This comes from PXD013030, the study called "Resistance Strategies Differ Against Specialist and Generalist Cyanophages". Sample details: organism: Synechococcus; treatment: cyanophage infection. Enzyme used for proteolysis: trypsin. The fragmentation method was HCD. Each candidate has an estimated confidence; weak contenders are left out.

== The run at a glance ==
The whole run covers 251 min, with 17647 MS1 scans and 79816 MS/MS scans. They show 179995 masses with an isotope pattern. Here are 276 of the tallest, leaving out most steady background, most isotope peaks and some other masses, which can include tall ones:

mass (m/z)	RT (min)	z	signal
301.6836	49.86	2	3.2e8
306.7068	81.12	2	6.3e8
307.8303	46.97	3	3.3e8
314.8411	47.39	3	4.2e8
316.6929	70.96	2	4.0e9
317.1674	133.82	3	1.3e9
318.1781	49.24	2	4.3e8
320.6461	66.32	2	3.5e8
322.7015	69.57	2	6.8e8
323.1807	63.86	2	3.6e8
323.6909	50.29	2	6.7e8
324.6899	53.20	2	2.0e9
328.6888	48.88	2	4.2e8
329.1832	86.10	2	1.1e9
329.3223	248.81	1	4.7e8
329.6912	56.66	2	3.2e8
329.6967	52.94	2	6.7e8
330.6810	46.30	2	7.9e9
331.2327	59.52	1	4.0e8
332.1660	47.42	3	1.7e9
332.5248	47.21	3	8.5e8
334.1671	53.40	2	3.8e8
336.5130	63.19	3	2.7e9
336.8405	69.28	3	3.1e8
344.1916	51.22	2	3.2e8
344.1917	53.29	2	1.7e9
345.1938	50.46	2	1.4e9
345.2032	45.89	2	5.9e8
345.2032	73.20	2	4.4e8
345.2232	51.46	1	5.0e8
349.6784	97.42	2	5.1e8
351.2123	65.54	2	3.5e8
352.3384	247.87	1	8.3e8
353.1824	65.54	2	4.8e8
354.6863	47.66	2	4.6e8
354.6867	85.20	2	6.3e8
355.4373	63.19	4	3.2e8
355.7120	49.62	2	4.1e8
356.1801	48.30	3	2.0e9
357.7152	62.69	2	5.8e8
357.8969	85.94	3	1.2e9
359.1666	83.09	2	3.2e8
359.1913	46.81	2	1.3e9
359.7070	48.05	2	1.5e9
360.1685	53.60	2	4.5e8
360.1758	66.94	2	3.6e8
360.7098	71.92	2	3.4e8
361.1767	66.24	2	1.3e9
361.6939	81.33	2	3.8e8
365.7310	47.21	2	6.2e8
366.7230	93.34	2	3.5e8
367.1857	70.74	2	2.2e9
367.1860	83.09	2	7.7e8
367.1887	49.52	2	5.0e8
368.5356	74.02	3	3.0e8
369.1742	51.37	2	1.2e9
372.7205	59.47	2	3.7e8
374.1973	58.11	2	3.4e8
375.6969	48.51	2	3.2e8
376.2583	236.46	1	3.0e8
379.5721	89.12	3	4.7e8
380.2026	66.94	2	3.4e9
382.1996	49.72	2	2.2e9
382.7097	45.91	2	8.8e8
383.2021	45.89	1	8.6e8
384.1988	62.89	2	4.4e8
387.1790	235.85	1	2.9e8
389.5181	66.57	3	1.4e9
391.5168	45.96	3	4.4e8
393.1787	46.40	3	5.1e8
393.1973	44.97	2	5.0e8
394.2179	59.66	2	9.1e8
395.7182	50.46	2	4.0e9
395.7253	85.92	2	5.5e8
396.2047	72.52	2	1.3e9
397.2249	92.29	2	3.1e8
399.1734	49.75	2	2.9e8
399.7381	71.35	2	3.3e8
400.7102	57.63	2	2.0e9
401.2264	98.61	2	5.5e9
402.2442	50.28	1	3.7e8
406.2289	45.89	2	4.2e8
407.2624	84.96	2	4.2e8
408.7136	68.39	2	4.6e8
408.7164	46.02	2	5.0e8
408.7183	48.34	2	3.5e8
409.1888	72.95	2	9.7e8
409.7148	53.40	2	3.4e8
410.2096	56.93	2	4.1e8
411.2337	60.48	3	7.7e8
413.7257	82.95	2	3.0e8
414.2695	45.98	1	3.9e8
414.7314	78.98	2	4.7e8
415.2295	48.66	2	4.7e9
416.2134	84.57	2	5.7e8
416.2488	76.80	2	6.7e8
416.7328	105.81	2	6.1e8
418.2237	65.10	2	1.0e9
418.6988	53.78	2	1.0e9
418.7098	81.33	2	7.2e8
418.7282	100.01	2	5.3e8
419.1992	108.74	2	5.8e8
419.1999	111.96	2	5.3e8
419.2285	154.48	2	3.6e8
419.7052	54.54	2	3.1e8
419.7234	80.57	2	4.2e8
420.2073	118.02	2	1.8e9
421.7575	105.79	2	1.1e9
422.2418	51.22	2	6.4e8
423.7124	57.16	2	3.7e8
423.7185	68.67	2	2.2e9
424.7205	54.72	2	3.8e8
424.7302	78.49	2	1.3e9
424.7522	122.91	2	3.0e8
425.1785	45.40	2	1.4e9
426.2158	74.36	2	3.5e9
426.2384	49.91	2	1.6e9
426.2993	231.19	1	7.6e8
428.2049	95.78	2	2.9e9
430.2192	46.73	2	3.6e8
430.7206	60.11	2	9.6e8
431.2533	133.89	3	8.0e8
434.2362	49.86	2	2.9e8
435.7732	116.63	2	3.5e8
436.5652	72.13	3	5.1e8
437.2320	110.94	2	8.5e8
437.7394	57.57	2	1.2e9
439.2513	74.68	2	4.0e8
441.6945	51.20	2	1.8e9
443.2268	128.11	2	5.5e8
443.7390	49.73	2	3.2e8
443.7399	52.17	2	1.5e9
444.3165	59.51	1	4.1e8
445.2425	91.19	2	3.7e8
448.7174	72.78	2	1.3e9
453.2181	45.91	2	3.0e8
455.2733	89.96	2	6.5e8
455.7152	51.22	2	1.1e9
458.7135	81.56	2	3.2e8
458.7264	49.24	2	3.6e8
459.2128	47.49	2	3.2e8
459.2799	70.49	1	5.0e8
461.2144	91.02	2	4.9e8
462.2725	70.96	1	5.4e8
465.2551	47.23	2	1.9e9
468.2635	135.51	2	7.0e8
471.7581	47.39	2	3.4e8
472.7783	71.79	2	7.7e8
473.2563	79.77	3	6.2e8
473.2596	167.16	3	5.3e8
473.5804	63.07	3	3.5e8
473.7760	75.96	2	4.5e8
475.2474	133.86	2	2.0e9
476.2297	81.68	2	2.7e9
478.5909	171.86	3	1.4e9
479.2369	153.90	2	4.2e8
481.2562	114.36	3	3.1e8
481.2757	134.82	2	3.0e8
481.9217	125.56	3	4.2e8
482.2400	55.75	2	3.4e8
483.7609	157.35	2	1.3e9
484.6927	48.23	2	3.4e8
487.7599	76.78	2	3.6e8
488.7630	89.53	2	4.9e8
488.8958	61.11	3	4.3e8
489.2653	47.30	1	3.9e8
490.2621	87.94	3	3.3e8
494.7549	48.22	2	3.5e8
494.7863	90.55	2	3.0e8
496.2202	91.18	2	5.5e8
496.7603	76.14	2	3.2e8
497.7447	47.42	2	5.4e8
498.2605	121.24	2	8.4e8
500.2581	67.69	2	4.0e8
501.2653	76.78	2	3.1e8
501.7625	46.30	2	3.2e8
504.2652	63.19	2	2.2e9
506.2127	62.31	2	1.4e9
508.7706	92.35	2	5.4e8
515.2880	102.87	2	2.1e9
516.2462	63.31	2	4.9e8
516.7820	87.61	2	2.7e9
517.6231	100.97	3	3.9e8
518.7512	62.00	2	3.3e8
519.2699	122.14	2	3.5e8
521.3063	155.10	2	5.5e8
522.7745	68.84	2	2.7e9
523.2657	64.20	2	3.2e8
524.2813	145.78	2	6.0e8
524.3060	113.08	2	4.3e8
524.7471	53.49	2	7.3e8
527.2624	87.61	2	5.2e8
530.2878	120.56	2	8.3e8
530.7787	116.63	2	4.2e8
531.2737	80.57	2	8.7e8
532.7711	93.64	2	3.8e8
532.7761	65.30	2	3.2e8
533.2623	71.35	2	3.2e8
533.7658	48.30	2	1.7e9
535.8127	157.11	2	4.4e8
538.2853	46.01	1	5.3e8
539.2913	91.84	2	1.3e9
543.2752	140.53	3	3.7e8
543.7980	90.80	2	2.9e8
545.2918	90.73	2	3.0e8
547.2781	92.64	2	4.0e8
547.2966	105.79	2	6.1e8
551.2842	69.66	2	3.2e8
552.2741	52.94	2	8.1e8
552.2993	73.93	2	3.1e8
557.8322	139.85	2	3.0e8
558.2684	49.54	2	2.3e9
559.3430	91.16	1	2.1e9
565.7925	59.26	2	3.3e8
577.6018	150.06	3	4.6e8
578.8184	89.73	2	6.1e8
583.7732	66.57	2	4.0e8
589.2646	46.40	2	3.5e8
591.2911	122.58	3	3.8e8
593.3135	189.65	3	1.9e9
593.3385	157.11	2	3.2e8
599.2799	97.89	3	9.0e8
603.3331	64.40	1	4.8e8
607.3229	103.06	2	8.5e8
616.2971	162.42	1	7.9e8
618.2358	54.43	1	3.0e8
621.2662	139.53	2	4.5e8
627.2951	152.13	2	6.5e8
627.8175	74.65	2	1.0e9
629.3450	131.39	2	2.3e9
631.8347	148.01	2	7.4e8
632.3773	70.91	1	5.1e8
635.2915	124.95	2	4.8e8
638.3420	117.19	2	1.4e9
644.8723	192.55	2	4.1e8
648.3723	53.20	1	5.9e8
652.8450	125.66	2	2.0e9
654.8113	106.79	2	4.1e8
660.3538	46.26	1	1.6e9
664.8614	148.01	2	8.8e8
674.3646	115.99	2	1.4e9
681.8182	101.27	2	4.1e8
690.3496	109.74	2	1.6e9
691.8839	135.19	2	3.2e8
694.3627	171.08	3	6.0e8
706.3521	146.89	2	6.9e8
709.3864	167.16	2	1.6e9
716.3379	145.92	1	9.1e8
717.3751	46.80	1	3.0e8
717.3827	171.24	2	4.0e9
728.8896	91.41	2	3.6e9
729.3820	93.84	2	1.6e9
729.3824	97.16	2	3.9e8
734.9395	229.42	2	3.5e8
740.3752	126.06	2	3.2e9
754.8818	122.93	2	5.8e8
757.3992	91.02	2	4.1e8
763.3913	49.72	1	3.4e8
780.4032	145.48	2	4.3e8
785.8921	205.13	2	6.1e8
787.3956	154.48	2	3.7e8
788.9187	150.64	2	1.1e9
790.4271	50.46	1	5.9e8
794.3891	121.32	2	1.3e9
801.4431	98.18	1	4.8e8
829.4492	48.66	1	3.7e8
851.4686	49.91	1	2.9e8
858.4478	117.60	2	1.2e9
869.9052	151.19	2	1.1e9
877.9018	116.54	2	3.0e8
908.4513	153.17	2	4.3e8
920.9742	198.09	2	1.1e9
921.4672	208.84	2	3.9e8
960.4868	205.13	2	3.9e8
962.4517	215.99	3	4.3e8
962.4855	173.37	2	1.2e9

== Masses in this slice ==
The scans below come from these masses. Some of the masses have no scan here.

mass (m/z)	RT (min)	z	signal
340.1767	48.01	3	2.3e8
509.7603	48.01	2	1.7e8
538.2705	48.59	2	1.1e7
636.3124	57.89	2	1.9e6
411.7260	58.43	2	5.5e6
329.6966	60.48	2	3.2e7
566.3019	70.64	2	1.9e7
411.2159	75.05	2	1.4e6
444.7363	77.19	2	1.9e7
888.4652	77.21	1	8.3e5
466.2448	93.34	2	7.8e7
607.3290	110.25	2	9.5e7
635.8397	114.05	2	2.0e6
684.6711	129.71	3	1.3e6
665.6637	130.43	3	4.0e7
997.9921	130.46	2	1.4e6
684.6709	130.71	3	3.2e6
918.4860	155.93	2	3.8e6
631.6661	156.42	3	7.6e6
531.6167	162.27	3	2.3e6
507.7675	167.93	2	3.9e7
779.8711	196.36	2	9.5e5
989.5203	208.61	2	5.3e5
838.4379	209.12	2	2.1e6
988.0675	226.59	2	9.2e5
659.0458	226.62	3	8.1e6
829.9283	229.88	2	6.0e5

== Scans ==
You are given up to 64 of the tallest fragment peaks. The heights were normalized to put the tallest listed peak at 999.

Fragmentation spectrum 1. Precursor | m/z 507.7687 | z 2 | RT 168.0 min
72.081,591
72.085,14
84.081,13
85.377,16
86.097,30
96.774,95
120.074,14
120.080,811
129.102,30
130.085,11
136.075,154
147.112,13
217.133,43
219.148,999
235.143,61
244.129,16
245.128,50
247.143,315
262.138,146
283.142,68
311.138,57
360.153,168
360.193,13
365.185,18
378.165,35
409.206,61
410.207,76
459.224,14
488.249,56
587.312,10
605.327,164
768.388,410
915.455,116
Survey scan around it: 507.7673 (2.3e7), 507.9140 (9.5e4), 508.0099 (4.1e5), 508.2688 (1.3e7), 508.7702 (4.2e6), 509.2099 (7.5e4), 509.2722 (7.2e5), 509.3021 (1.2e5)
Proposed peptides:
- VFYVPFDK	high
Fragment ions: [(219.148, "a2"), (120.080, "immonium F"), (72.081, "immonium V"), (768.388, "y6"), (247.143, "b2"), (360.153, "PFD internal"), (605.327, "y5"), (136.075, "immonium Y"), (262.138, "y2"), (915.455, "y7"), (410.207, "b3"), (283.142, "FY-CO internal"), (409.206, "y3"), (311.138, "FY internal"), (488.249, "y4-H2O"), (245.128, "PF internal"), (217.133, "PF-CO internal"), (129.102, "y1-H2O"), (244.129, "y2-H2O"), (459.224, "VPFD internal"), (147.112, "y1"), (84.081, "immonium K-NH3"), (360.193, "YVP internal"), (130.085, "y1-NH3"), (587.312, "y5-H2O")]

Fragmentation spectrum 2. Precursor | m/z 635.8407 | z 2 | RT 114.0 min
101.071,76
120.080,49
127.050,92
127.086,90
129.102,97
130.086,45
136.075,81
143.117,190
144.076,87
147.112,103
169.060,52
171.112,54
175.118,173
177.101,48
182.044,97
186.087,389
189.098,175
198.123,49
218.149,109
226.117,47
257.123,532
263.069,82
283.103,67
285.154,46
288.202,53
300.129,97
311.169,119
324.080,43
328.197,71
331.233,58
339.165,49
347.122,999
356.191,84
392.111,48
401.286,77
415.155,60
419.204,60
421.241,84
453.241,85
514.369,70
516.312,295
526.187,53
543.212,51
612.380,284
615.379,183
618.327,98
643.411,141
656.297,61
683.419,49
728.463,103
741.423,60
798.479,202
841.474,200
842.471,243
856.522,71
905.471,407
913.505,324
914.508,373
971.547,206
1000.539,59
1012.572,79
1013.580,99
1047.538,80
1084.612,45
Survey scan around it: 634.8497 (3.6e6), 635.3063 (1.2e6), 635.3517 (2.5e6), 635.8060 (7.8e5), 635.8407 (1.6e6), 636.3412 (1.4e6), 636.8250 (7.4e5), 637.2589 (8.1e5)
Proposed peptides:
- (+57.02)-NQDQLVGQIAK	medium
Fragment ions: [(516.312, "y5"), (971.547, "y9"), (615.379, "y6"), (218.149, "y2"), (147.112, "y1"), (728.463, "y7"), (129.102, "y1-H2O"), (300.129, "b2"), (144.076, "a1"), (101.071, "immonium Q"), (856.522, "y8"), (283.103, "b2-NH3"), (656.297, "b5"), (415.155, "b3"), (331.233, "y3"), (526.187, "b4-NH3"), (543.212, "b4"), (130.086, "y1-NH3")]

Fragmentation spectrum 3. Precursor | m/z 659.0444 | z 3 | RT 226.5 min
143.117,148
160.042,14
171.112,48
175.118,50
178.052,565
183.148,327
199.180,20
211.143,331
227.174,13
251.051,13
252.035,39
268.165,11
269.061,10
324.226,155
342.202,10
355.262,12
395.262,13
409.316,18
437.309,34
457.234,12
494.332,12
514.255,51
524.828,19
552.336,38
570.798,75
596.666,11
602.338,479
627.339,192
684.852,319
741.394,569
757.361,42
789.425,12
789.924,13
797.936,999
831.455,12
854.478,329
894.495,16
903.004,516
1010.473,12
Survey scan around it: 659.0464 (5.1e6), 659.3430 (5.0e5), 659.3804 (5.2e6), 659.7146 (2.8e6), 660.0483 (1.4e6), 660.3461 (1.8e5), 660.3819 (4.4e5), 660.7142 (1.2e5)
Proposed peptides:
- AVPLLLDLLNRPC(+57.02)PVER	high
Fragment ions: [(797.936, "y13²⁺"), (741.394, "y12²⁺"), (903.004, "y15²⁺"), (602.338, "y15³⁺"), (211.143, "PL internal"), (854.478, "y14²⁺"), (183.148, "PL-CO internal"), (684.852, "y11²⁺"), (627.339, "y10²⁺"), (324.226, "PLL internal"), (143.117, "a2"), (570.798, "y9²⁺"), (514.255, "y8²⁺"), (175.118, "y1"), (171.112, "b2"), (757.361, "y6"), (552.336, "PLLLD internal"), (437.309, "PLLL internal"), (199.180, "LL-CO internal"), (894.495, "y15-NH3²⁺"), (227.174, "LL internal"), (789.924, "y13-NH3²⁺ iso1"), (1010.473, "y8-NH3"), (494.332, "b5"), (789.425, "y13-NH3²⁺"), (457.234, "y7²⁺"), (268.165, "b3"), (342.202, "LLD internal")]

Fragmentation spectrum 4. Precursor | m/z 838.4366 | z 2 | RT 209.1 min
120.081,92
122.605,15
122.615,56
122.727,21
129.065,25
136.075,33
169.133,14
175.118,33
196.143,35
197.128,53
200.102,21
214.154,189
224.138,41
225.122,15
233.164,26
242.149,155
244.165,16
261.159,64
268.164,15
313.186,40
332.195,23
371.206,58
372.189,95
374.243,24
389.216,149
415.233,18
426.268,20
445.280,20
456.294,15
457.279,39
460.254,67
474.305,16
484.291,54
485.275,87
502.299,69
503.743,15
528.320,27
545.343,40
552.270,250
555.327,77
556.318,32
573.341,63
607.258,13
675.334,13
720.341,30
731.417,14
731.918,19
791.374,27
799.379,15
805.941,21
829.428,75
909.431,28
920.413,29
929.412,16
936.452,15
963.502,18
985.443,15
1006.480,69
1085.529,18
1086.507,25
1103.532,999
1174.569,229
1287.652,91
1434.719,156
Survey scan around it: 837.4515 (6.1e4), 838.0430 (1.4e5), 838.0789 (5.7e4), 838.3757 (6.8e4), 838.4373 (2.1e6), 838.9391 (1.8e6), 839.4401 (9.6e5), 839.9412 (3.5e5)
Proposed peptides:
- QIFLAPPSFEELER	high
Fragment ions: [(1103.532, "y9"), (552.270, "y9²⁺"), (1174.569, "y10"), (214.154, "a2"), (1434.719, "y12"), (242.149, "b2"), (389.216, "b3"), (372.189, "b3-NH3"), (120.081, "immonium F"), (1287.652, "y11"), (485.275, "b4-NH3"), (555.327, "b5-H2O"), (829.428, "prec-H2O²⁺"), (1006.480, "y8"), (502.299, "b4"), (261.159, "IF internal"), (573.341, "b5"), (371.206, "b3-H2O"), (484.291, "b4-H2O"), (224.138, "b2-H2O"), (545.343, "a5"), (175.118, "y1"), (909.431, "y7"), (233.164, "IF-CO internal"), (1086.507, "y9-NH3"), (374.243, "IFL internal"), (332.195, "FLA internal"), (445.280, "IFLA internal"), (1085.529, "y9-H2O"), (474.305, "a4"), (503.743, "y8²⁺"), (225.122, "b2-NH3"), (675.334, "y5")]

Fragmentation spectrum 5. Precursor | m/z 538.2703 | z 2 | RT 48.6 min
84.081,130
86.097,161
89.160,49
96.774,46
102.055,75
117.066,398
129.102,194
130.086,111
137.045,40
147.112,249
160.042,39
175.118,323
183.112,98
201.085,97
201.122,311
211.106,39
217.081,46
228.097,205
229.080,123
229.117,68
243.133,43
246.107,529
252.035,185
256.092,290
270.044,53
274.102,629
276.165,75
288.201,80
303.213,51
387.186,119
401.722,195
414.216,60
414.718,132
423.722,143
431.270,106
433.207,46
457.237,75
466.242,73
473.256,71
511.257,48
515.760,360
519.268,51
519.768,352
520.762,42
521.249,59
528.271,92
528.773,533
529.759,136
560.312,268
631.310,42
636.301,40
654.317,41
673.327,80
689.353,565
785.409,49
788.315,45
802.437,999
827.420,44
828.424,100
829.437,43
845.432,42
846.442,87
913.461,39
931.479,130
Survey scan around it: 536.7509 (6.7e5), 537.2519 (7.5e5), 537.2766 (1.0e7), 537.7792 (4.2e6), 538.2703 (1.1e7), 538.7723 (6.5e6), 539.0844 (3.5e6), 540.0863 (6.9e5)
Proposed peptides:
- (+57.02)-SELEEQKR	medium
Fragment ions: [(802.437, "y6"), (274.102, "b2"), (689.353, "y5"), (246.107, "a2"), (117.066, "a1"), (175.118, "y1"), (256.092, "b2-H2O"), (560.312, "y4"), (401.722, "y6²⁺"), (86.097, "immonium L/I"), (529.759, "prec-NH3²⁺"), (931.479, "y7"), (84.081, "immonium K-NH3"), (387.186, "b3"), (431.270, "y3"), (457.237, "y7-H2O²⁺"), (102.055, "immonium E"), (466.242, "y7²⁺"), (303.213, "y2"), (785.409, "y6-NH3"), (243.133, "EL internal"), (913.461, "y7-H2O")]

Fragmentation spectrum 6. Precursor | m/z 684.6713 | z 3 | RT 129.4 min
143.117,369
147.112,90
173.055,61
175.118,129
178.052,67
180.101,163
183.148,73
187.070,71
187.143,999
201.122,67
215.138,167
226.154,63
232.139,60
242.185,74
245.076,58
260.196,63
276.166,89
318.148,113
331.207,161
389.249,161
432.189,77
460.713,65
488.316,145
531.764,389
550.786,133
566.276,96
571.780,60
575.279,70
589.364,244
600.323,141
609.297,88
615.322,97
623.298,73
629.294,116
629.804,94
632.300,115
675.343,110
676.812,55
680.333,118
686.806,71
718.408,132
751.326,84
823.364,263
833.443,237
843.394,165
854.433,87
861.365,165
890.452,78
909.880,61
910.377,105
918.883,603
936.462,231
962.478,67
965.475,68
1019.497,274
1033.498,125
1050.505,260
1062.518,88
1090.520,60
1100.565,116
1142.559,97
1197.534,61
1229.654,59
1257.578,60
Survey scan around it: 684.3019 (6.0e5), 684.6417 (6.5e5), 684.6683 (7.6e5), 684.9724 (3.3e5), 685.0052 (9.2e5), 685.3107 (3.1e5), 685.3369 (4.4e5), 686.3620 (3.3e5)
Proposed peptides:
- GDTAGVH(+57.02)GAPLGEDETVLTR	medium
Fragment ions: [(1019.497, "y9"), (823.364, "b9"), (589.364, "y5"), (389.249, "y3"), (488.316, "y4"), (718.408, "y6"), (175.118, "y1"), (1033.498, "b11"), (615.322, "y11²⁺"), (276.166, "y2"), (854.433, "y16²⁺"), (962.478, "y8"), (460.713, "b10²⁺"), (173.055, "b2"), (1090.520, "b12")]

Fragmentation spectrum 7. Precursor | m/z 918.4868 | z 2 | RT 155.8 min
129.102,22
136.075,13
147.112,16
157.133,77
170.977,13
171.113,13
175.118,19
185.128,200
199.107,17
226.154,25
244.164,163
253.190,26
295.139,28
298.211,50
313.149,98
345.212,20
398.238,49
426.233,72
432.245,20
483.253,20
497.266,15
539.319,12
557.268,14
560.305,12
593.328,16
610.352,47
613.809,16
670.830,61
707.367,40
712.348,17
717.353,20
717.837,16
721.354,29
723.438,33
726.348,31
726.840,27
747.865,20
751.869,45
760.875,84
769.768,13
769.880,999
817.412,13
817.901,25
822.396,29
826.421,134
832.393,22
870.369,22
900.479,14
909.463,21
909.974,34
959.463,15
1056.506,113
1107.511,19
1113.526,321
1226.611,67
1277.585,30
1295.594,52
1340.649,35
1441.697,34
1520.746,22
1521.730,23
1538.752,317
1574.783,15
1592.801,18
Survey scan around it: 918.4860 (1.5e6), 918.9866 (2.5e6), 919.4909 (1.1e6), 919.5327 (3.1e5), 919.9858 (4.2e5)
Proposed peptides:
- ALIPTNIGPHDFQSTPK	high
Fragment ions: [(769.880, "y14²⁺"), (1113.526, "y10"), (1538.752, "y14"), (185.128, "b2"), (244.164, "y2"), (826.421, "y15²⁺"), (1056.506, "y9"), (313.149, "PTN internal"), (760.875, "y14-H2O²⁺"), (157.133, "a2"), (426.233, "IPTN internal"), (1226.611, "y11"), (670.830, "y12²⁺"), (298.211, "b3"), (610.352, "b6"), (707.367, "y6"), (1340.649, "y12"), (1441.697, "y13"), (909.974, "prec-NH3²⁺"), (723.438, "b7"), (822.396, "y7"), (721.354, "y13²⁺"), (295.139, "PTN-H2O internal"), (817.901, "y15-NH3²⁺"), (226.154, "y2-H2O"), (1521.730, "y14-NH3"), (1520.746, "y14-H2O"), (129.102, "y1-H2O"), (432.245, "y4"), (345.212, "y3"), (483.253, "PTNIG internal"), (1592.801, "b15"), (199.107, "PT internal"), (712.348, "y13-H2O²⁺"), (593.328, "b6-NH3"), (147.112, "y1"), (613.809, "y11²⁺"), (1574.783, "b15-H2O"), (557.268, "y10²⁺"), (817.412, "y15-H2O²⁺"), (171.113, "IG internal"), (560.305, "y5")]

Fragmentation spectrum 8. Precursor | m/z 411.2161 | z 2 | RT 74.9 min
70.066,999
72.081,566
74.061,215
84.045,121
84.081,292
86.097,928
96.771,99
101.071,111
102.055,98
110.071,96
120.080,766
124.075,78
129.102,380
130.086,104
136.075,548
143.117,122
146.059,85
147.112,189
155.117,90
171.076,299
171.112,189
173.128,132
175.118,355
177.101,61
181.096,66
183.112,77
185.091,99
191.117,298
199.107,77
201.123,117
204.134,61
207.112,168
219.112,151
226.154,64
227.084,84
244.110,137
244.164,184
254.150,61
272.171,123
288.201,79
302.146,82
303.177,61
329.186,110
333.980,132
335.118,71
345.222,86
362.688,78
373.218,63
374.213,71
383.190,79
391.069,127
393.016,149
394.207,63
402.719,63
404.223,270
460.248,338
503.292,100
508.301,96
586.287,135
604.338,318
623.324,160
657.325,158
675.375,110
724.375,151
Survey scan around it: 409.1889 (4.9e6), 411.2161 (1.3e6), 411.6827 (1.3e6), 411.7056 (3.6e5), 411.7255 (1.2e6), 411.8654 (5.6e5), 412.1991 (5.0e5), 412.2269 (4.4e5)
Proposed peptides:
- PTDVHPR	low
Fragment ions: [(70.066, "immonium P"), (72.081, "immonium V"), (175.118, "y1"), (74.061, "immonium T"), (171.112, "a2"), (623.324, "y5"), (724.375, "y6"), (272.171, "y2"), (110.071, "immonium H"), (508.301, "y4"), (362.688, "y6²⁺"), (199.107, "b2"), (181.096, "b2-H2O")]

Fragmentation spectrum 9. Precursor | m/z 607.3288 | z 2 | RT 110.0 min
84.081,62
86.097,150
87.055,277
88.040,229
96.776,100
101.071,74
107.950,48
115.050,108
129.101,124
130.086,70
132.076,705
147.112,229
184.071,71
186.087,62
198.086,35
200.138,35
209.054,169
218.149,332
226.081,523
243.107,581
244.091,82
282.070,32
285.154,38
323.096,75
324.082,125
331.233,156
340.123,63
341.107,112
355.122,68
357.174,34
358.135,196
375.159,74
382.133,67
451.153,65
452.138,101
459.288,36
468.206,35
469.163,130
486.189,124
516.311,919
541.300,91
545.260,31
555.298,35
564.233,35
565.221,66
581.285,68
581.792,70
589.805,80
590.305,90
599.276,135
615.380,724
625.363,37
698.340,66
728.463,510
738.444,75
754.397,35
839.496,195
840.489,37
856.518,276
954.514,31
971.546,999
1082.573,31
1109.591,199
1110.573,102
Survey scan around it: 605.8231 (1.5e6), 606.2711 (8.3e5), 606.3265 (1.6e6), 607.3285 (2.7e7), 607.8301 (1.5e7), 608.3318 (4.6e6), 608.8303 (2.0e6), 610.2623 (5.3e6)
Proposed peptides:
- NQDQLVGQIAK	high
Fragment ions: [(971.546, "y9"), (516.311, "y5"), (615.380, "y6"), (243.107, "b2"), (226.081, "b2-NH3"), (728.463, "y7"), (218.149, "y2"), (87.055, "a1"), (856.518, "y8"), (147.112, "y1"), (88.040, "immonium D"), (358.135, "b3"), (839.496, "y8-NH3"), (331.233, "y3"), (86.097, "immonium L/I"), (599.276, "b5"), (469.163, "b4-NH3"), (486.189, "b4"), (129.101, "y1-H2O"), (341.107, "b3-NH3"), (541.300, "y10-H2O²⁺"), (244.091, "QD internal"), (101.071, "immonium Q"), (130.086, "y1-NH3"), (698.340, "b6"), (340.123, "b3-H2O"), (84.081, "immonium K-NH3"), (186.087, "GQ internal"), (285.154, "VGQ internal"), (459.288, "y4"), (200.138, "y2-H2O"), (357.174, "DQL internal"), (954.514, "y9-NH3"), (1082.573, "y10-NH3")]

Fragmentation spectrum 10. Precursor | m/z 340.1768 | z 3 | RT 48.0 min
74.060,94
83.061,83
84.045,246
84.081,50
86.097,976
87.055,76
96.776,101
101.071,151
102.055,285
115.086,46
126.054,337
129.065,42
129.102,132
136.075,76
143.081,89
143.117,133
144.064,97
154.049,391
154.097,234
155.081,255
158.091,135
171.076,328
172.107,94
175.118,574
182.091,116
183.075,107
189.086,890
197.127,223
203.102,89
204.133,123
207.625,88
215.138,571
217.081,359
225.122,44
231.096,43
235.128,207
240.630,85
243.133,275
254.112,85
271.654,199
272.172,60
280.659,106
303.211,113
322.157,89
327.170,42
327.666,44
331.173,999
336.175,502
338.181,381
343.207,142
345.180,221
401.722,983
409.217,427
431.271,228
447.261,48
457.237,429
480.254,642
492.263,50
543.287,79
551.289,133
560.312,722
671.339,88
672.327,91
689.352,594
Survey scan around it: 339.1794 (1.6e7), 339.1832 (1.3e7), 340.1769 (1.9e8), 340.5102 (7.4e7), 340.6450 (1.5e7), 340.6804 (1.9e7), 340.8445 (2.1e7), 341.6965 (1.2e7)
Proposed peptides:
- SELEEQKR	high
Fragment ions: [(401.722, "y6²⁺"), (86.097, "immonium L/I"), (189.086, "a2"), (560.312, "y4"), (689.352, "y5"), (175.118, "y1"), (215.138, "EL-CO internal"), (336.175, "y5-H2O²⁺"), (457.237, "y7-H2O²⁺"), (217.081, "b2"), (102.055, "immonium E"), (243.133, "EL internal"), (84.045, "immonium E-H2O"), (431.271, "y3"), (345.180, "y5²⁺"), (271.654, "y4-H2O²⁺"), (101.071, "immonium Q"), (158.091, "y1-NH3"), (303.211, "y2"), (280.659, "y4²⁺"), (672.327, "y5-NH3"), (207.625, "y3-NH3²⁺"), (671.339, "y5-H2O"), (543.287, "y4-NH3"), (84.081, "immonium K-NH3"), (225.122, "EL-H2O internal")]

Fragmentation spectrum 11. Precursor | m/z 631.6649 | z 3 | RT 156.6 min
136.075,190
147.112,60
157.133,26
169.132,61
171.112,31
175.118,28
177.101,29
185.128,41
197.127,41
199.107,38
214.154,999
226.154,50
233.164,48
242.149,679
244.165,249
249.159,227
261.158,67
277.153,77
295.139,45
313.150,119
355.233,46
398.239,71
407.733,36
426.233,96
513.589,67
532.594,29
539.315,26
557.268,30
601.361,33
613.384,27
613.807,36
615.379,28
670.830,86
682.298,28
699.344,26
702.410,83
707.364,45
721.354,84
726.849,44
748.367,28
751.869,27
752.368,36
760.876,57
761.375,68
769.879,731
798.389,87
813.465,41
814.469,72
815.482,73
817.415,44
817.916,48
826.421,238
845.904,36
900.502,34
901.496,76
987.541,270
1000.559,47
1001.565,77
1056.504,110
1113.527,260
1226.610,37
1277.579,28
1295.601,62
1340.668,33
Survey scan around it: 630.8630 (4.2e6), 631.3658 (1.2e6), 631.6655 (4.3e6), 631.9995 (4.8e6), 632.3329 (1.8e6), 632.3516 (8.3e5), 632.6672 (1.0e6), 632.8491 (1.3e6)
Proposed peptides: unknown

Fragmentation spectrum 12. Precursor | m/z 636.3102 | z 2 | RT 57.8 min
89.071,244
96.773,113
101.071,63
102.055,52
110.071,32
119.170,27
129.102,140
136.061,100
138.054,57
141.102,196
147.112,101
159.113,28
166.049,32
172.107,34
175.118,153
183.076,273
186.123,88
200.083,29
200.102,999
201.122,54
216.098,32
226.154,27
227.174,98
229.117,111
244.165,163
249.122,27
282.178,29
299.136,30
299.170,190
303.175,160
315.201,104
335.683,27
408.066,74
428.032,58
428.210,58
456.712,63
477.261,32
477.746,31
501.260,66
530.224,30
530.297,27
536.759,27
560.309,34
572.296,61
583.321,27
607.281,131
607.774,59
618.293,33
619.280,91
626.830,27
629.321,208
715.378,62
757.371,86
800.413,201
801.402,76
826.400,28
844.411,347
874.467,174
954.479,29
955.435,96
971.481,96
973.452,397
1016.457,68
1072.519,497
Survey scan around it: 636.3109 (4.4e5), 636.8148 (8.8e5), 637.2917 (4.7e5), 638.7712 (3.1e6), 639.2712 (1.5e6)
Proposed peptides:
- AQVESQGAADAPK	high
Fragment ions: [(200.102, "b2"), (1072.519, "y11"), (973.452, "y10"), (844.411, "y9"), (183.076, "b2-NH3"), (629.321, "y7"), (299.170, "b3"), (244.165, "y2"), (129.102, "y1-H2O"), (229.117, "VE internal"), (315.201, "y3"), (147.112, "y1"), (955.435, "y10-H2O"), (757.371, "y8"), (501.260, "y5"), (101.071, "immonium Q"), (572.296, "y6"), (428.210, "b4"), (201.122, "VE-CO internal"), (102.055, "immonium E"), (172.107, "a2"), (216.098, "SQ internal"), (826.400, "y9-H2O"), (536.759, "y11²⁺"), (226.154, "y2-H2O")]

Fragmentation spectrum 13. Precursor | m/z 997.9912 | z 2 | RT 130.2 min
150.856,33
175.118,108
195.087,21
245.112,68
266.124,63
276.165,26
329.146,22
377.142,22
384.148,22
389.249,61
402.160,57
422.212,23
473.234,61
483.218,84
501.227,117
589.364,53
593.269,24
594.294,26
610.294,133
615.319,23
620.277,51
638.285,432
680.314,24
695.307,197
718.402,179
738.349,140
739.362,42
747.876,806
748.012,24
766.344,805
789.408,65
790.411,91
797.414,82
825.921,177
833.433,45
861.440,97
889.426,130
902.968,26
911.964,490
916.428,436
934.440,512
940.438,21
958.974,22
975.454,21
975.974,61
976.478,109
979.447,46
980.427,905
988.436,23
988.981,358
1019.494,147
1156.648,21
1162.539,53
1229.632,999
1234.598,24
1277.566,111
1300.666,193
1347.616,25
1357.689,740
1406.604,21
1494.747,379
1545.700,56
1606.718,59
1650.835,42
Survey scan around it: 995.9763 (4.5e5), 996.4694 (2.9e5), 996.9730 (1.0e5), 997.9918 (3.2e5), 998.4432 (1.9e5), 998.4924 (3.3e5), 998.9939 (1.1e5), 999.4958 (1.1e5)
Proposed peptides:
- GDTAGVHGAPLGEDETVLTR	high
Fragment ions: [(1229.632, "y11"), (747.876, "y14²⁺"), (766.344, "b9"), (1357.689, "y13"), (911.964, "y18²⁺"), (638.285, "b7"), (1494.747, "y14"), (988.981, "prec-H2O²⁺"), (695.307, "b8"), (1300.666, "y12"), (718.402, "y6"), (825.921, "y16²⁺"), (1019.494, "y9"), (738.349, "a9"), (610.294, "a7"), (501.227, "b6"), (1277.566, "b14"), (976.478, "b11"), (175.118, "y1"), (861.440, "y17²⁺"), (483.218, "b6-H2O"), (797.414, "y15²⁺"), (266.124, "HGA internal"), (473.234, "a6"), (389.249, "y3"), (1606.718, "b17"), (402.160, "b5"), (1162.539, "b13"), (589.364, "y5"), (620.277, "b7-H2O"), (833.433, "y7"), (739.362, "y14-NH3²⁺"), (1650.835, "y16"), (276.165, "y2"), (615.319, "y11²⁺"), (384.148, "b5-H2O"), (1406.604, "b15"), (195.087, "HG internal")]

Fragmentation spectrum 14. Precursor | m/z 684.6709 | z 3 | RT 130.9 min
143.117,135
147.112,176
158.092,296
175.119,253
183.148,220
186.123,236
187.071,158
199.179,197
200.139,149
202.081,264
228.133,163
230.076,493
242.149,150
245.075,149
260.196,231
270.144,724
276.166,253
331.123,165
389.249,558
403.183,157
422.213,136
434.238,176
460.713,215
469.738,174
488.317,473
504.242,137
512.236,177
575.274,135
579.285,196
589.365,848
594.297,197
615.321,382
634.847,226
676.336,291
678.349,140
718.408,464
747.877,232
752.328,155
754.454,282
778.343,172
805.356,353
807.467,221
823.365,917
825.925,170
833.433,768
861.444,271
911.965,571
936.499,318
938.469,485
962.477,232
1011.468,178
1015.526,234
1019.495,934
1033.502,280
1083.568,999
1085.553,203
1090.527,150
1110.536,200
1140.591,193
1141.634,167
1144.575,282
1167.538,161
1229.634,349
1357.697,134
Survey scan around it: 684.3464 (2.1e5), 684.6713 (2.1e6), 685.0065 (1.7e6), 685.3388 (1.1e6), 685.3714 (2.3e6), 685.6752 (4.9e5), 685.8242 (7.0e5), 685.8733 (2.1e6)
Compared with scan 13, the neutral mass is about 57.02 Da heavier. Recurring here: scan 13's y9, y11, y11²⁺, y13, y14²⁺, y16²⁺, y17²⁺ and y18²⁺. Moved by the same mass: that scan's b8 to 752.328, b9 to 823.365, b11 to 1033.502.
Proposed peptides:
- (+57.02)-GDTAGVHGAPLGEDETVLTR	low
- GD(+57.02)TAGVHGAPLGEDETVLTR	very low
The fragments leave the site open.
Fragment ions (first sequence): [(1019.495, "y9"), (823.365, "b9"), (589.365, "y5"), (833.433, "y7"), (911.965, "y18²⁺"), (389.249, "y3"), (230.076, "b2"), (488.317, "y4"), (718.408, "y6"), (615.321, "y11²⁺"), (805.356, "b9-H2O"), (1229.634, "y11"), (158.092, "y1-NH3"), (1033.502, "b11"), (861.444, "y17²⁺"), (202.081, "a2"), (175.119, "y1"), (276.166, "y2"), (186.123, "y3-H2O²⁺"), (747.877, "y14²⁺"), (962.477, "y8"), (460.713, "b10²⁺"), (512.236, "PLGED internal"), (825.925, "y16²⁺"), (331.123, "b3"), (228.133, "AGV internal"), (187.071, "GE internal"), (403.183, "b9-H2O²⁺"), (752.328, "b8"), (1090.527, "b12"), (245.075, "ED internal"), (1357.697, "y13")]

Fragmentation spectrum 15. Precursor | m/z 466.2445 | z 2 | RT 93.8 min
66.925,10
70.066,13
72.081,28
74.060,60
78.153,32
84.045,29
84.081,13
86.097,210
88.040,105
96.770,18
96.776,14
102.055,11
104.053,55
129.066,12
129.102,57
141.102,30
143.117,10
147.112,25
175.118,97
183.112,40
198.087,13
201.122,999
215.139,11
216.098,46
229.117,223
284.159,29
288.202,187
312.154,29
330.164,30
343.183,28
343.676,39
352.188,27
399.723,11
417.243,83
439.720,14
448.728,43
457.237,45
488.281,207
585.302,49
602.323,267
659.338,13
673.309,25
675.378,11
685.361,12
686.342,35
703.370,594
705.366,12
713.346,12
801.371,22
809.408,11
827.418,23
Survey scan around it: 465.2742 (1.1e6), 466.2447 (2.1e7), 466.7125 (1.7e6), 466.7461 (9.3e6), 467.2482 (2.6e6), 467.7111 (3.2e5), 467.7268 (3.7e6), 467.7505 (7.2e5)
Proposed peptides:
- DLTNAEIR	high
Fragment ions: [(201.122, "a2"), (703.370, "y6"), (602.323, "y5"), (229.117, "b2"), (86.097, "immonium L/I"), (488.281, "y4"), (288.202, "y2"), (88.040, "a1"), (175.118, "y1"), (417.243, "y3"), (74.060, "immonium T"), (585.302, "y5-NH3"), (216.098, "TN internal"), (457.237, "prec-H2O²⁺"), (343.676, "y6-NH3²⁺"), (686.342, "y6-NH3"), (330.164, "b3"), (84.045, "immonium E-H2O"), (312.154, "b3-H2O"), (343.183, "y6-H2O²⁺"), (352.188, "y6²⁺"), (198.087, "TN-H2O internal"), (685.361, "y6-H2O"), (102.055, "immonium E"), (399.723, "y7-H2O²⁺"), (215.139, "LT internal")]

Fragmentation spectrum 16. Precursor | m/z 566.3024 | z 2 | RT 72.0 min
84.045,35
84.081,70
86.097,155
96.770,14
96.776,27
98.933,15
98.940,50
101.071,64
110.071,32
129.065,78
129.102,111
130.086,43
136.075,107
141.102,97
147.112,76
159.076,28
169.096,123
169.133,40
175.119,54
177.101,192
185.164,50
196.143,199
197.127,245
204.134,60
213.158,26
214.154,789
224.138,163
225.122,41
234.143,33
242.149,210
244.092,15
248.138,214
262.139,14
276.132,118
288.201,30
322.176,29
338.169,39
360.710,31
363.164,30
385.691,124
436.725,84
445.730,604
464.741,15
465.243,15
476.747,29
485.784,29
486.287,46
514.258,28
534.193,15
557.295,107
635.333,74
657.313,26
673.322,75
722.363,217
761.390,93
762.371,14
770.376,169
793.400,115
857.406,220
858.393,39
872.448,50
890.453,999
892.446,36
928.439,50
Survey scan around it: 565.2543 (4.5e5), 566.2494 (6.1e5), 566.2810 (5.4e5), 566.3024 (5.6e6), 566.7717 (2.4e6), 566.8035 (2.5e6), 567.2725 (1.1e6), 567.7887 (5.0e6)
Proposed peptides:
- QIPASGSGSLSK	high
Fragment ions: [(890.453, "y10"), (214.154, "a2"), (445.730, "y10²⁺"), (722.363, "y8"), (242.149, "b2"), (224.138, "b2-H2O"), (86.097, "immonium L/I"), (169.096, "PA internal"), (793.400, "y9"), (129.102, "y1-H2O"), (557.295, "prec-H2O²⁺"), (141.102, "PA-CO internal"), (436.725, "y10-H2O²⁺"), (147.112, "y1"), (635.333, "y7"), (84.081, "immonium K-NH3"), (101.071, "a1"), (872.448, "y10-H2O"), (130.086, "y1-NH3"), (225.122, "b2-NH3"), (84.045, "immonium Q-NH3"), (234.143, "y2"), (322.176, "b3-NH3"), (159.076, "AS internal")]

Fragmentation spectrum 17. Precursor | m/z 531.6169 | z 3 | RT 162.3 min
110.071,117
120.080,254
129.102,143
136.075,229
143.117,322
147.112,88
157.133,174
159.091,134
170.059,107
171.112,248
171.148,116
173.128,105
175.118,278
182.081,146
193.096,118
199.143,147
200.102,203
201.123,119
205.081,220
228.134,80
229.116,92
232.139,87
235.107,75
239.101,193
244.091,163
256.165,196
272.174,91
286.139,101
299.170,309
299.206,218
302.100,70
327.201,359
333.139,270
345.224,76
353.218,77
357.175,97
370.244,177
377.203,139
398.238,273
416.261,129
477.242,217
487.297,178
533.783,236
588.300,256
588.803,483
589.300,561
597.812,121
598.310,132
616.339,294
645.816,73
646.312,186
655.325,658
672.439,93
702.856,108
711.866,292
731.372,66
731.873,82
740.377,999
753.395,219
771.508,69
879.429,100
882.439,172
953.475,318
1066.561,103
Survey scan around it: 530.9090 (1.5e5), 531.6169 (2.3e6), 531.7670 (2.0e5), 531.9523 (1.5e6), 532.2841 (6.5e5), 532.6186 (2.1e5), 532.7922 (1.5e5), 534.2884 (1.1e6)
Proposed peptides:
- LGLDQLAEHEAALGR	high
Fragment ions: [(740.377, "y14²⁺"), (655.325, "y12²⁺"), (589.300, "y11-H2O²⁺ iso1"), (588.803, "y11-H2O²⁺"), (143.117, "a2"), (953.475, "y9"), (616.339, "y6"), (711.866, "y13²⁺"), (175.118, "y1"), (171.112, "b2"), (533.783, "y10²⁺"), (753.395, "y7"), (477.242, "y9²⁺"), (256.165, "AAL internal"), (487.297, "y5"), (882.439, "y8"), (244.091, "DQ internal"), (377.203, "y7²⁺"), (598.310, "y11²⁺ iso1"), (416.261, "y4"), (597.812, "y11²⁺"), (201.123, "LD-CO internal"), (110.071, "immonium H"), (702.856, "y13-H2O²⁺"), (1066.561, "y10"), (286.139, "GLD internal"), (357.175, "LDQ internal"), (229.116, "LD internal"), (232.139, "y2"), (731.873, "y14-H2O²⁺ iso1"), (345.224, "y3"), (731.372, "y14-H2O²⁺")]

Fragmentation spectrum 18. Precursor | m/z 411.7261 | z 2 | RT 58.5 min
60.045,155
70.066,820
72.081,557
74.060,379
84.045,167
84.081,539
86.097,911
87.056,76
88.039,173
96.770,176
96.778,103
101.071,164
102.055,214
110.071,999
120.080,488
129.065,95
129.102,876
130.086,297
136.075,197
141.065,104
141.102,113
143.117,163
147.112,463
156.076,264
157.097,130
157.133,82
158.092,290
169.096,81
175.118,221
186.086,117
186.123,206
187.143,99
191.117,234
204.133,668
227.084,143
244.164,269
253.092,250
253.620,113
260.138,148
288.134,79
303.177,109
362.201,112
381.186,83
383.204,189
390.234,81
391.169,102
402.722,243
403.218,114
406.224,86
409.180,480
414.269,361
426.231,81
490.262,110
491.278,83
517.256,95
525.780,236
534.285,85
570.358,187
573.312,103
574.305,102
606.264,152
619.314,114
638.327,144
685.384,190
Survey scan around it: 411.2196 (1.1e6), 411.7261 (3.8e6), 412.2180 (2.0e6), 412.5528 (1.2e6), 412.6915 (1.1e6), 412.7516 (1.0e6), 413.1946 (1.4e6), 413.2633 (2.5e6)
Proposed peptides:
- HN(+0.98)GVPIGK	high
Fragment ions: [(110.071, "immonium H"), (86.097, "immonium L/I"), (129.102, "y1-H2O"), (70.066, "immonium P"), (204.133, "y2"), (72.081, "immonium V"), (84.081, "immonium K-NH3"), (409.180, "b4"), (147.112, "y1"), (414.269, "y4"), (130.086, "y1-NH3"), (253.092, "b2"), (402.722, "prec-H2O²⁺"), (186.123, "y2-H2O"), (685.384, "y7"), (570.358, "y6"), (157.097, "GV internal"), (619.314, "b6"), (253.620, "b5²⁺"), (391.169, "b4-H2O"), (381.186, "a4")]

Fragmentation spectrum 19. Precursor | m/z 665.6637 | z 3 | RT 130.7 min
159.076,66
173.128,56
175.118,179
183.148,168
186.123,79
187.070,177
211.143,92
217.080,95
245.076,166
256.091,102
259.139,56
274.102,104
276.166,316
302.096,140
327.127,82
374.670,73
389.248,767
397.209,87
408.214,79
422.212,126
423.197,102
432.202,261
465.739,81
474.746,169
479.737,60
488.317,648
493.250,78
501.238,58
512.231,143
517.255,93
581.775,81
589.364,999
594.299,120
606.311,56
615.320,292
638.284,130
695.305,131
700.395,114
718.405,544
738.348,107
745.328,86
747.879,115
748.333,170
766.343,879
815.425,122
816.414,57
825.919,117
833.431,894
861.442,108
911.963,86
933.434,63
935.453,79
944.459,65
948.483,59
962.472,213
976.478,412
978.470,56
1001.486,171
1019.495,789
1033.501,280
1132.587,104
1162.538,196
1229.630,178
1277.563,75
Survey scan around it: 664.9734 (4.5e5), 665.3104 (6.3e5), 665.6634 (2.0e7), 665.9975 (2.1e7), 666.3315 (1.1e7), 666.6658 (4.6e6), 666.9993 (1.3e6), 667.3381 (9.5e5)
Same neutral mass as scan 13, in a different charge state and at about the same time. The peaks in common include scan 13's y7, y9, y11, y11²⁺, y14²⁺, y16²⁺, y17²⁺ and y18²⁺.
Proposed peptides:
- GDTAGVHGAPLGEDETVLTR	high
Fragment ions: [(589.364, "y5"), (833.431, "y7"), (766.343, "b9"), (1019.495, "y9"), (389.248, "y3"), (488.317, "y4"), (718.405, "y6"), (976.478, "b11"), (276.166, "y2"), (615.320, "y11²⁺"), (1033.501, "b12"), (432.202, "b10²⁺"), (962.472, "y8"), (1162.538, "b13"), (175.118, "y1"), (1229.630, "y11"), (187.070, "GE internal"), (1001.486, "y9-H2O"), (748.333, "b9-H2O"), (183.148, "PL-CO internal"), (245.076, "ED internal"), (512.231, "PLGED internal"), (302.096, "GED internal"), (695.305, "b8"), (638.284, "b7"), (815.425, "y7-H2O"), (825.919, "y16²⁺"), (747.879, "y14²⁺"), (700.395, "y6-H2O"), (861.442, "y17²⁺"), (738.348, "a9"), (274.102, "b3"), (1132.587, "y10"), (256.091, "b3-H2O"), (423.197, "b10-H2O²⁺"), (217.080, "DT internal"), (517.255, "b12²⁺"), (211.143, "PL internal"), (397.209, "PLGE internal"), (745.328, "b16-H2O²⁺"), (911.963, "y18²⁺"), (327.127, "b4-H2O"), (581.775, "b13²⁺"), (408.214, "y7-H2O²⁺"), (186.123, "y3-H2O²⁺"), (1277.563, "b14"), (374.670, "b9-H2O²⁺"), (159.076, "GE-CO internal"), (944.459, "y8-H2O"), (479.737, "b11-H2O²⁺"), (948.483, "a11"), (606.311, "y11-H2O²⁺"), (259.139, "y2-NH3")]

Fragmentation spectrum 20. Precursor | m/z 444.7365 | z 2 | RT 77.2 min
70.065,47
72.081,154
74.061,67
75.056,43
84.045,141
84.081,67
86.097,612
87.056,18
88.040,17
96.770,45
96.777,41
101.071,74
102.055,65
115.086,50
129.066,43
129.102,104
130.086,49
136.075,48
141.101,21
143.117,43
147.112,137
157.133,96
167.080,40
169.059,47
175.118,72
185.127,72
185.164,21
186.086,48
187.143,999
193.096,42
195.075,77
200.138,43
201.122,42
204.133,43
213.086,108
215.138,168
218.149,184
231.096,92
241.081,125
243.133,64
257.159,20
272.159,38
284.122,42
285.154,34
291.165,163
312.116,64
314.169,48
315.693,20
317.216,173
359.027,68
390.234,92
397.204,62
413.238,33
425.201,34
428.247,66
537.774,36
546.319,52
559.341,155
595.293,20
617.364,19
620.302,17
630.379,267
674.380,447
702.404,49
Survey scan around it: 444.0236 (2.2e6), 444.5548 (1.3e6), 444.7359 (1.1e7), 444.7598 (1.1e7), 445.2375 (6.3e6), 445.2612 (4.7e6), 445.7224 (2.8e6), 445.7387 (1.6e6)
Proposed peptides:
- EEALEVAK	high
Fragment ions: [(86.097, "immonium L/I"), (630.379, "y6"), (218.149, "y2"), (317.216, "y3"), (559.341, "y5"), (72.081, "immonium V"), (84.045, "immonium E-H2O"), (147.112, "y1"), (241.081, "b2-H2O"), (129.102, "y1-H2O"), (231.096, "a2"), (84.081, "immonium K-NH3"), (428.247, "y4-H2O"), (102.055, "a1"), (312.116, "b3-H2O"), (130.086, "y1-NH3"), (314.169, "EAL internal"), (200.138, "y2-H2O"), (201.122, "y2-NH3"), (425.201, "b4-H2O"), (413.238, "ALEV internal"), (315.693, "y6²⁺")]

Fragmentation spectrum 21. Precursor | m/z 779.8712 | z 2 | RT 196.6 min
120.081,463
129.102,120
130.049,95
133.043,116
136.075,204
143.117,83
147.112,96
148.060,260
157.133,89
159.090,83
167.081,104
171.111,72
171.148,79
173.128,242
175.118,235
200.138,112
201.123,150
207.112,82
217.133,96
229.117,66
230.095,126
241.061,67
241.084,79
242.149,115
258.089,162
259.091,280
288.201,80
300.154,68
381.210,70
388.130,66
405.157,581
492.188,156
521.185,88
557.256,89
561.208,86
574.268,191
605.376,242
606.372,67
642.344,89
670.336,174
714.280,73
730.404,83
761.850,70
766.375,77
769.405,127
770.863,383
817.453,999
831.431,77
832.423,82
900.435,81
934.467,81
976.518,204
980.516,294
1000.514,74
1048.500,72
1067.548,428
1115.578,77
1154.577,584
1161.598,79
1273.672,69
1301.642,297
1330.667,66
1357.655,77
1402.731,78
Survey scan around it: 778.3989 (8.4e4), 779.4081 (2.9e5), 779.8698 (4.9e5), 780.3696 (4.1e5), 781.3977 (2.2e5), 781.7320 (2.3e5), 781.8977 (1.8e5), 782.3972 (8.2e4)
Proposed peptides:
- C(+57.02)PFSSYPDFAVLR	high
Fragment ions: [(817.453, "y7"), (1154.577, "y10"), (405.157, "b3"), (120.081, "immonium F"), (1067.548, "y9"), (770.863, "prec-H2O²⁺"), (1301.642, "y11"), (980.516, "y8"), (605.376, "y5"), (175.118, "y1"), (136.075, "immonium Y"), (258.089, "b2"), (492.188, "b4"), (230.095, "a2"), (133.043, "a1"), (561.208, "b5-H2O"), (143.117, "AV-CO internal"), (288.201, "y2"), (171.111, "AV internal")]

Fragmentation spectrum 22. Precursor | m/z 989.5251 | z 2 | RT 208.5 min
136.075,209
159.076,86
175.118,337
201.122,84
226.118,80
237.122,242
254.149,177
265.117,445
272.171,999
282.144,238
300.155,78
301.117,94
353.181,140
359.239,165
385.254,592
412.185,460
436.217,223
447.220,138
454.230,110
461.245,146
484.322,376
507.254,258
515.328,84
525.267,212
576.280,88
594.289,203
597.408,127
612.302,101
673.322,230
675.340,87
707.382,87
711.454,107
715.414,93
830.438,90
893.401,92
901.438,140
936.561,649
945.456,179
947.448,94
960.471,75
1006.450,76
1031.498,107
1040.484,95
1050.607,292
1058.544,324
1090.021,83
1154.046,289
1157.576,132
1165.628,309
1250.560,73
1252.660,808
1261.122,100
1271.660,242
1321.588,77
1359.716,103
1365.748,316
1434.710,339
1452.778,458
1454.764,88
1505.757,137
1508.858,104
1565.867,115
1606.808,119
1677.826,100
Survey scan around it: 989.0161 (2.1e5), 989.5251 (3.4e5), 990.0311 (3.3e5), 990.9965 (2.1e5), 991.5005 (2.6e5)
Proposed peptides:
- TYFLSLSDNPQNIVLPR with an M+1 precursor	high
Fragment ions: [(272.171, "y2"), (1252.660, "y11"), (936.561, "y8"), (385.254, "y3"), (412.185, "b3"), (1452.778, "y13"), (265.117, "b2"), (484.322, "y4"), (175.118, "y1"), (1365.748, "y12"), (1165.628, "y10"), (1050.607, "y9"), (507.254, "b4-H2O"), (237.122, "a2"), (525.267, "b4"), (136.075, "immonium Y"), (594.289, "b5-H2O"), (597.408, "y5"), (1565.867, "y14"), (711.454, "y6"), (612.302, "b5"), (707.382, "b6-H2O"), (201.122, "LS internal"), (226.118, "PQ internal")]

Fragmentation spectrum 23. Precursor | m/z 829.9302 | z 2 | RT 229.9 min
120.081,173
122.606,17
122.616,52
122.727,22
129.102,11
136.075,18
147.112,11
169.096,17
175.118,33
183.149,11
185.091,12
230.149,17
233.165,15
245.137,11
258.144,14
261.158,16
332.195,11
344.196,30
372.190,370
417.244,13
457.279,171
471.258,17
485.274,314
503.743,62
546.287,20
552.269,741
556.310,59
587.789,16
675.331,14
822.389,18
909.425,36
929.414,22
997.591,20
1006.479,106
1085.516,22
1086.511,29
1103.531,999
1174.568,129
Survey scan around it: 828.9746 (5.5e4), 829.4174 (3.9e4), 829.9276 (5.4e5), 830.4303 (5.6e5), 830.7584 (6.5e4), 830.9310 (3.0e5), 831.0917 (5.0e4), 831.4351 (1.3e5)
Relative to scan 4, the neutral mass is about 17.01 Da lighter. Recurring here: that scan's y1, y5, y7, y8, y8²⁺, y9, y9²⁺ and y10.
Proposed peptides:
- (-17.03)-QIFLAPPSFEELER	fairly high
Fragment ions: [(1103.531, "y9"), (552.269, "y9²⁺"), (372.190, "b3"), (485.274, "b4"), (120.081, "immonium F"), (457.279, "a4"), (1174.568, "y10"), (1006.479, "y8"), (503.743, "y8²⁺"), (556.310, "b5"), (909.425, "y7"), (175.118, "y1"), (344.196, "a3"), (1086.511, "y9-NH3"), (1085.516, "y9-H2O"), (546.287, "y4"), (822.389, "y6"), (169.096, "AP internal"), (261.158, "IF internal"), (587.789, "y10²⁺"), (233.165, "IF-CO internal"), (675.331, "y5"), (417.244, "y3"), (185.091, "PS internal"), (332.195, "FLA internal")]

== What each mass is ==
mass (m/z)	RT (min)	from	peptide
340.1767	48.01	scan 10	SELEEQKR
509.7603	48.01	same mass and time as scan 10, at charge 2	SELEEQKR
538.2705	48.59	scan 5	(+57.02)-SELEEQKR (uncertain)
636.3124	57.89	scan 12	AQVESQGAADAPK
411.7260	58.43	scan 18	HN(+0.98)GVPIGK
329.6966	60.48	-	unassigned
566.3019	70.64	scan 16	QIPASGSGSLSK
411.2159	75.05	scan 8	PTDVHPR (uncertain)
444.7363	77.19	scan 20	EEALEVAK
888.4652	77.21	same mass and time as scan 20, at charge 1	EEALEVAK
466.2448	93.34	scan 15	DLTNAEIR
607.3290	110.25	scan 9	NQDQLVGQIAK
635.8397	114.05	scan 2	(+57.02)-NQDQLVGQIAK (uncertain)
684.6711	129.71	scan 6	GDTAGVH(+57.02)GAPLGEDETVLTR (uncertain)
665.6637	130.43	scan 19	GDTAGVHGAPLGEDETVLTR
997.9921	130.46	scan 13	GDTAGVHGAPLGEDETVLTR
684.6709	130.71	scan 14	(+57.02)-GDTAGVHGAPLGEDETVLTR (uncertain)
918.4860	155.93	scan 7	ALIPTNIGPHDFQSTPK
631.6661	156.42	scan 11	unassigned
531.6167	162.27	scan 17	LGLDQLAEHEAALGR
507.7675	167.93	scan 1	VFYVPFDK
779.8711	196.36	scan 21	C(+57.02)PFSSYPDFAVLR
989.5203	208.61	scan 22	TYFLSLSDNPQNIVLPR with an M+1 precursor
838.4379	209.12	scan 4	QIFLAPPSFEELER
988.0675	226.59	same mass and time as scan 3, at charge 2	AVPLLLDLLNRPC(+57.02)PVER
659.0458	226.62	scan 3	AVPLLLDLLNRPC(+57.02)PVER
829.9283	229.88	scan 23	(-17.03)-QIFLAPPSFEELER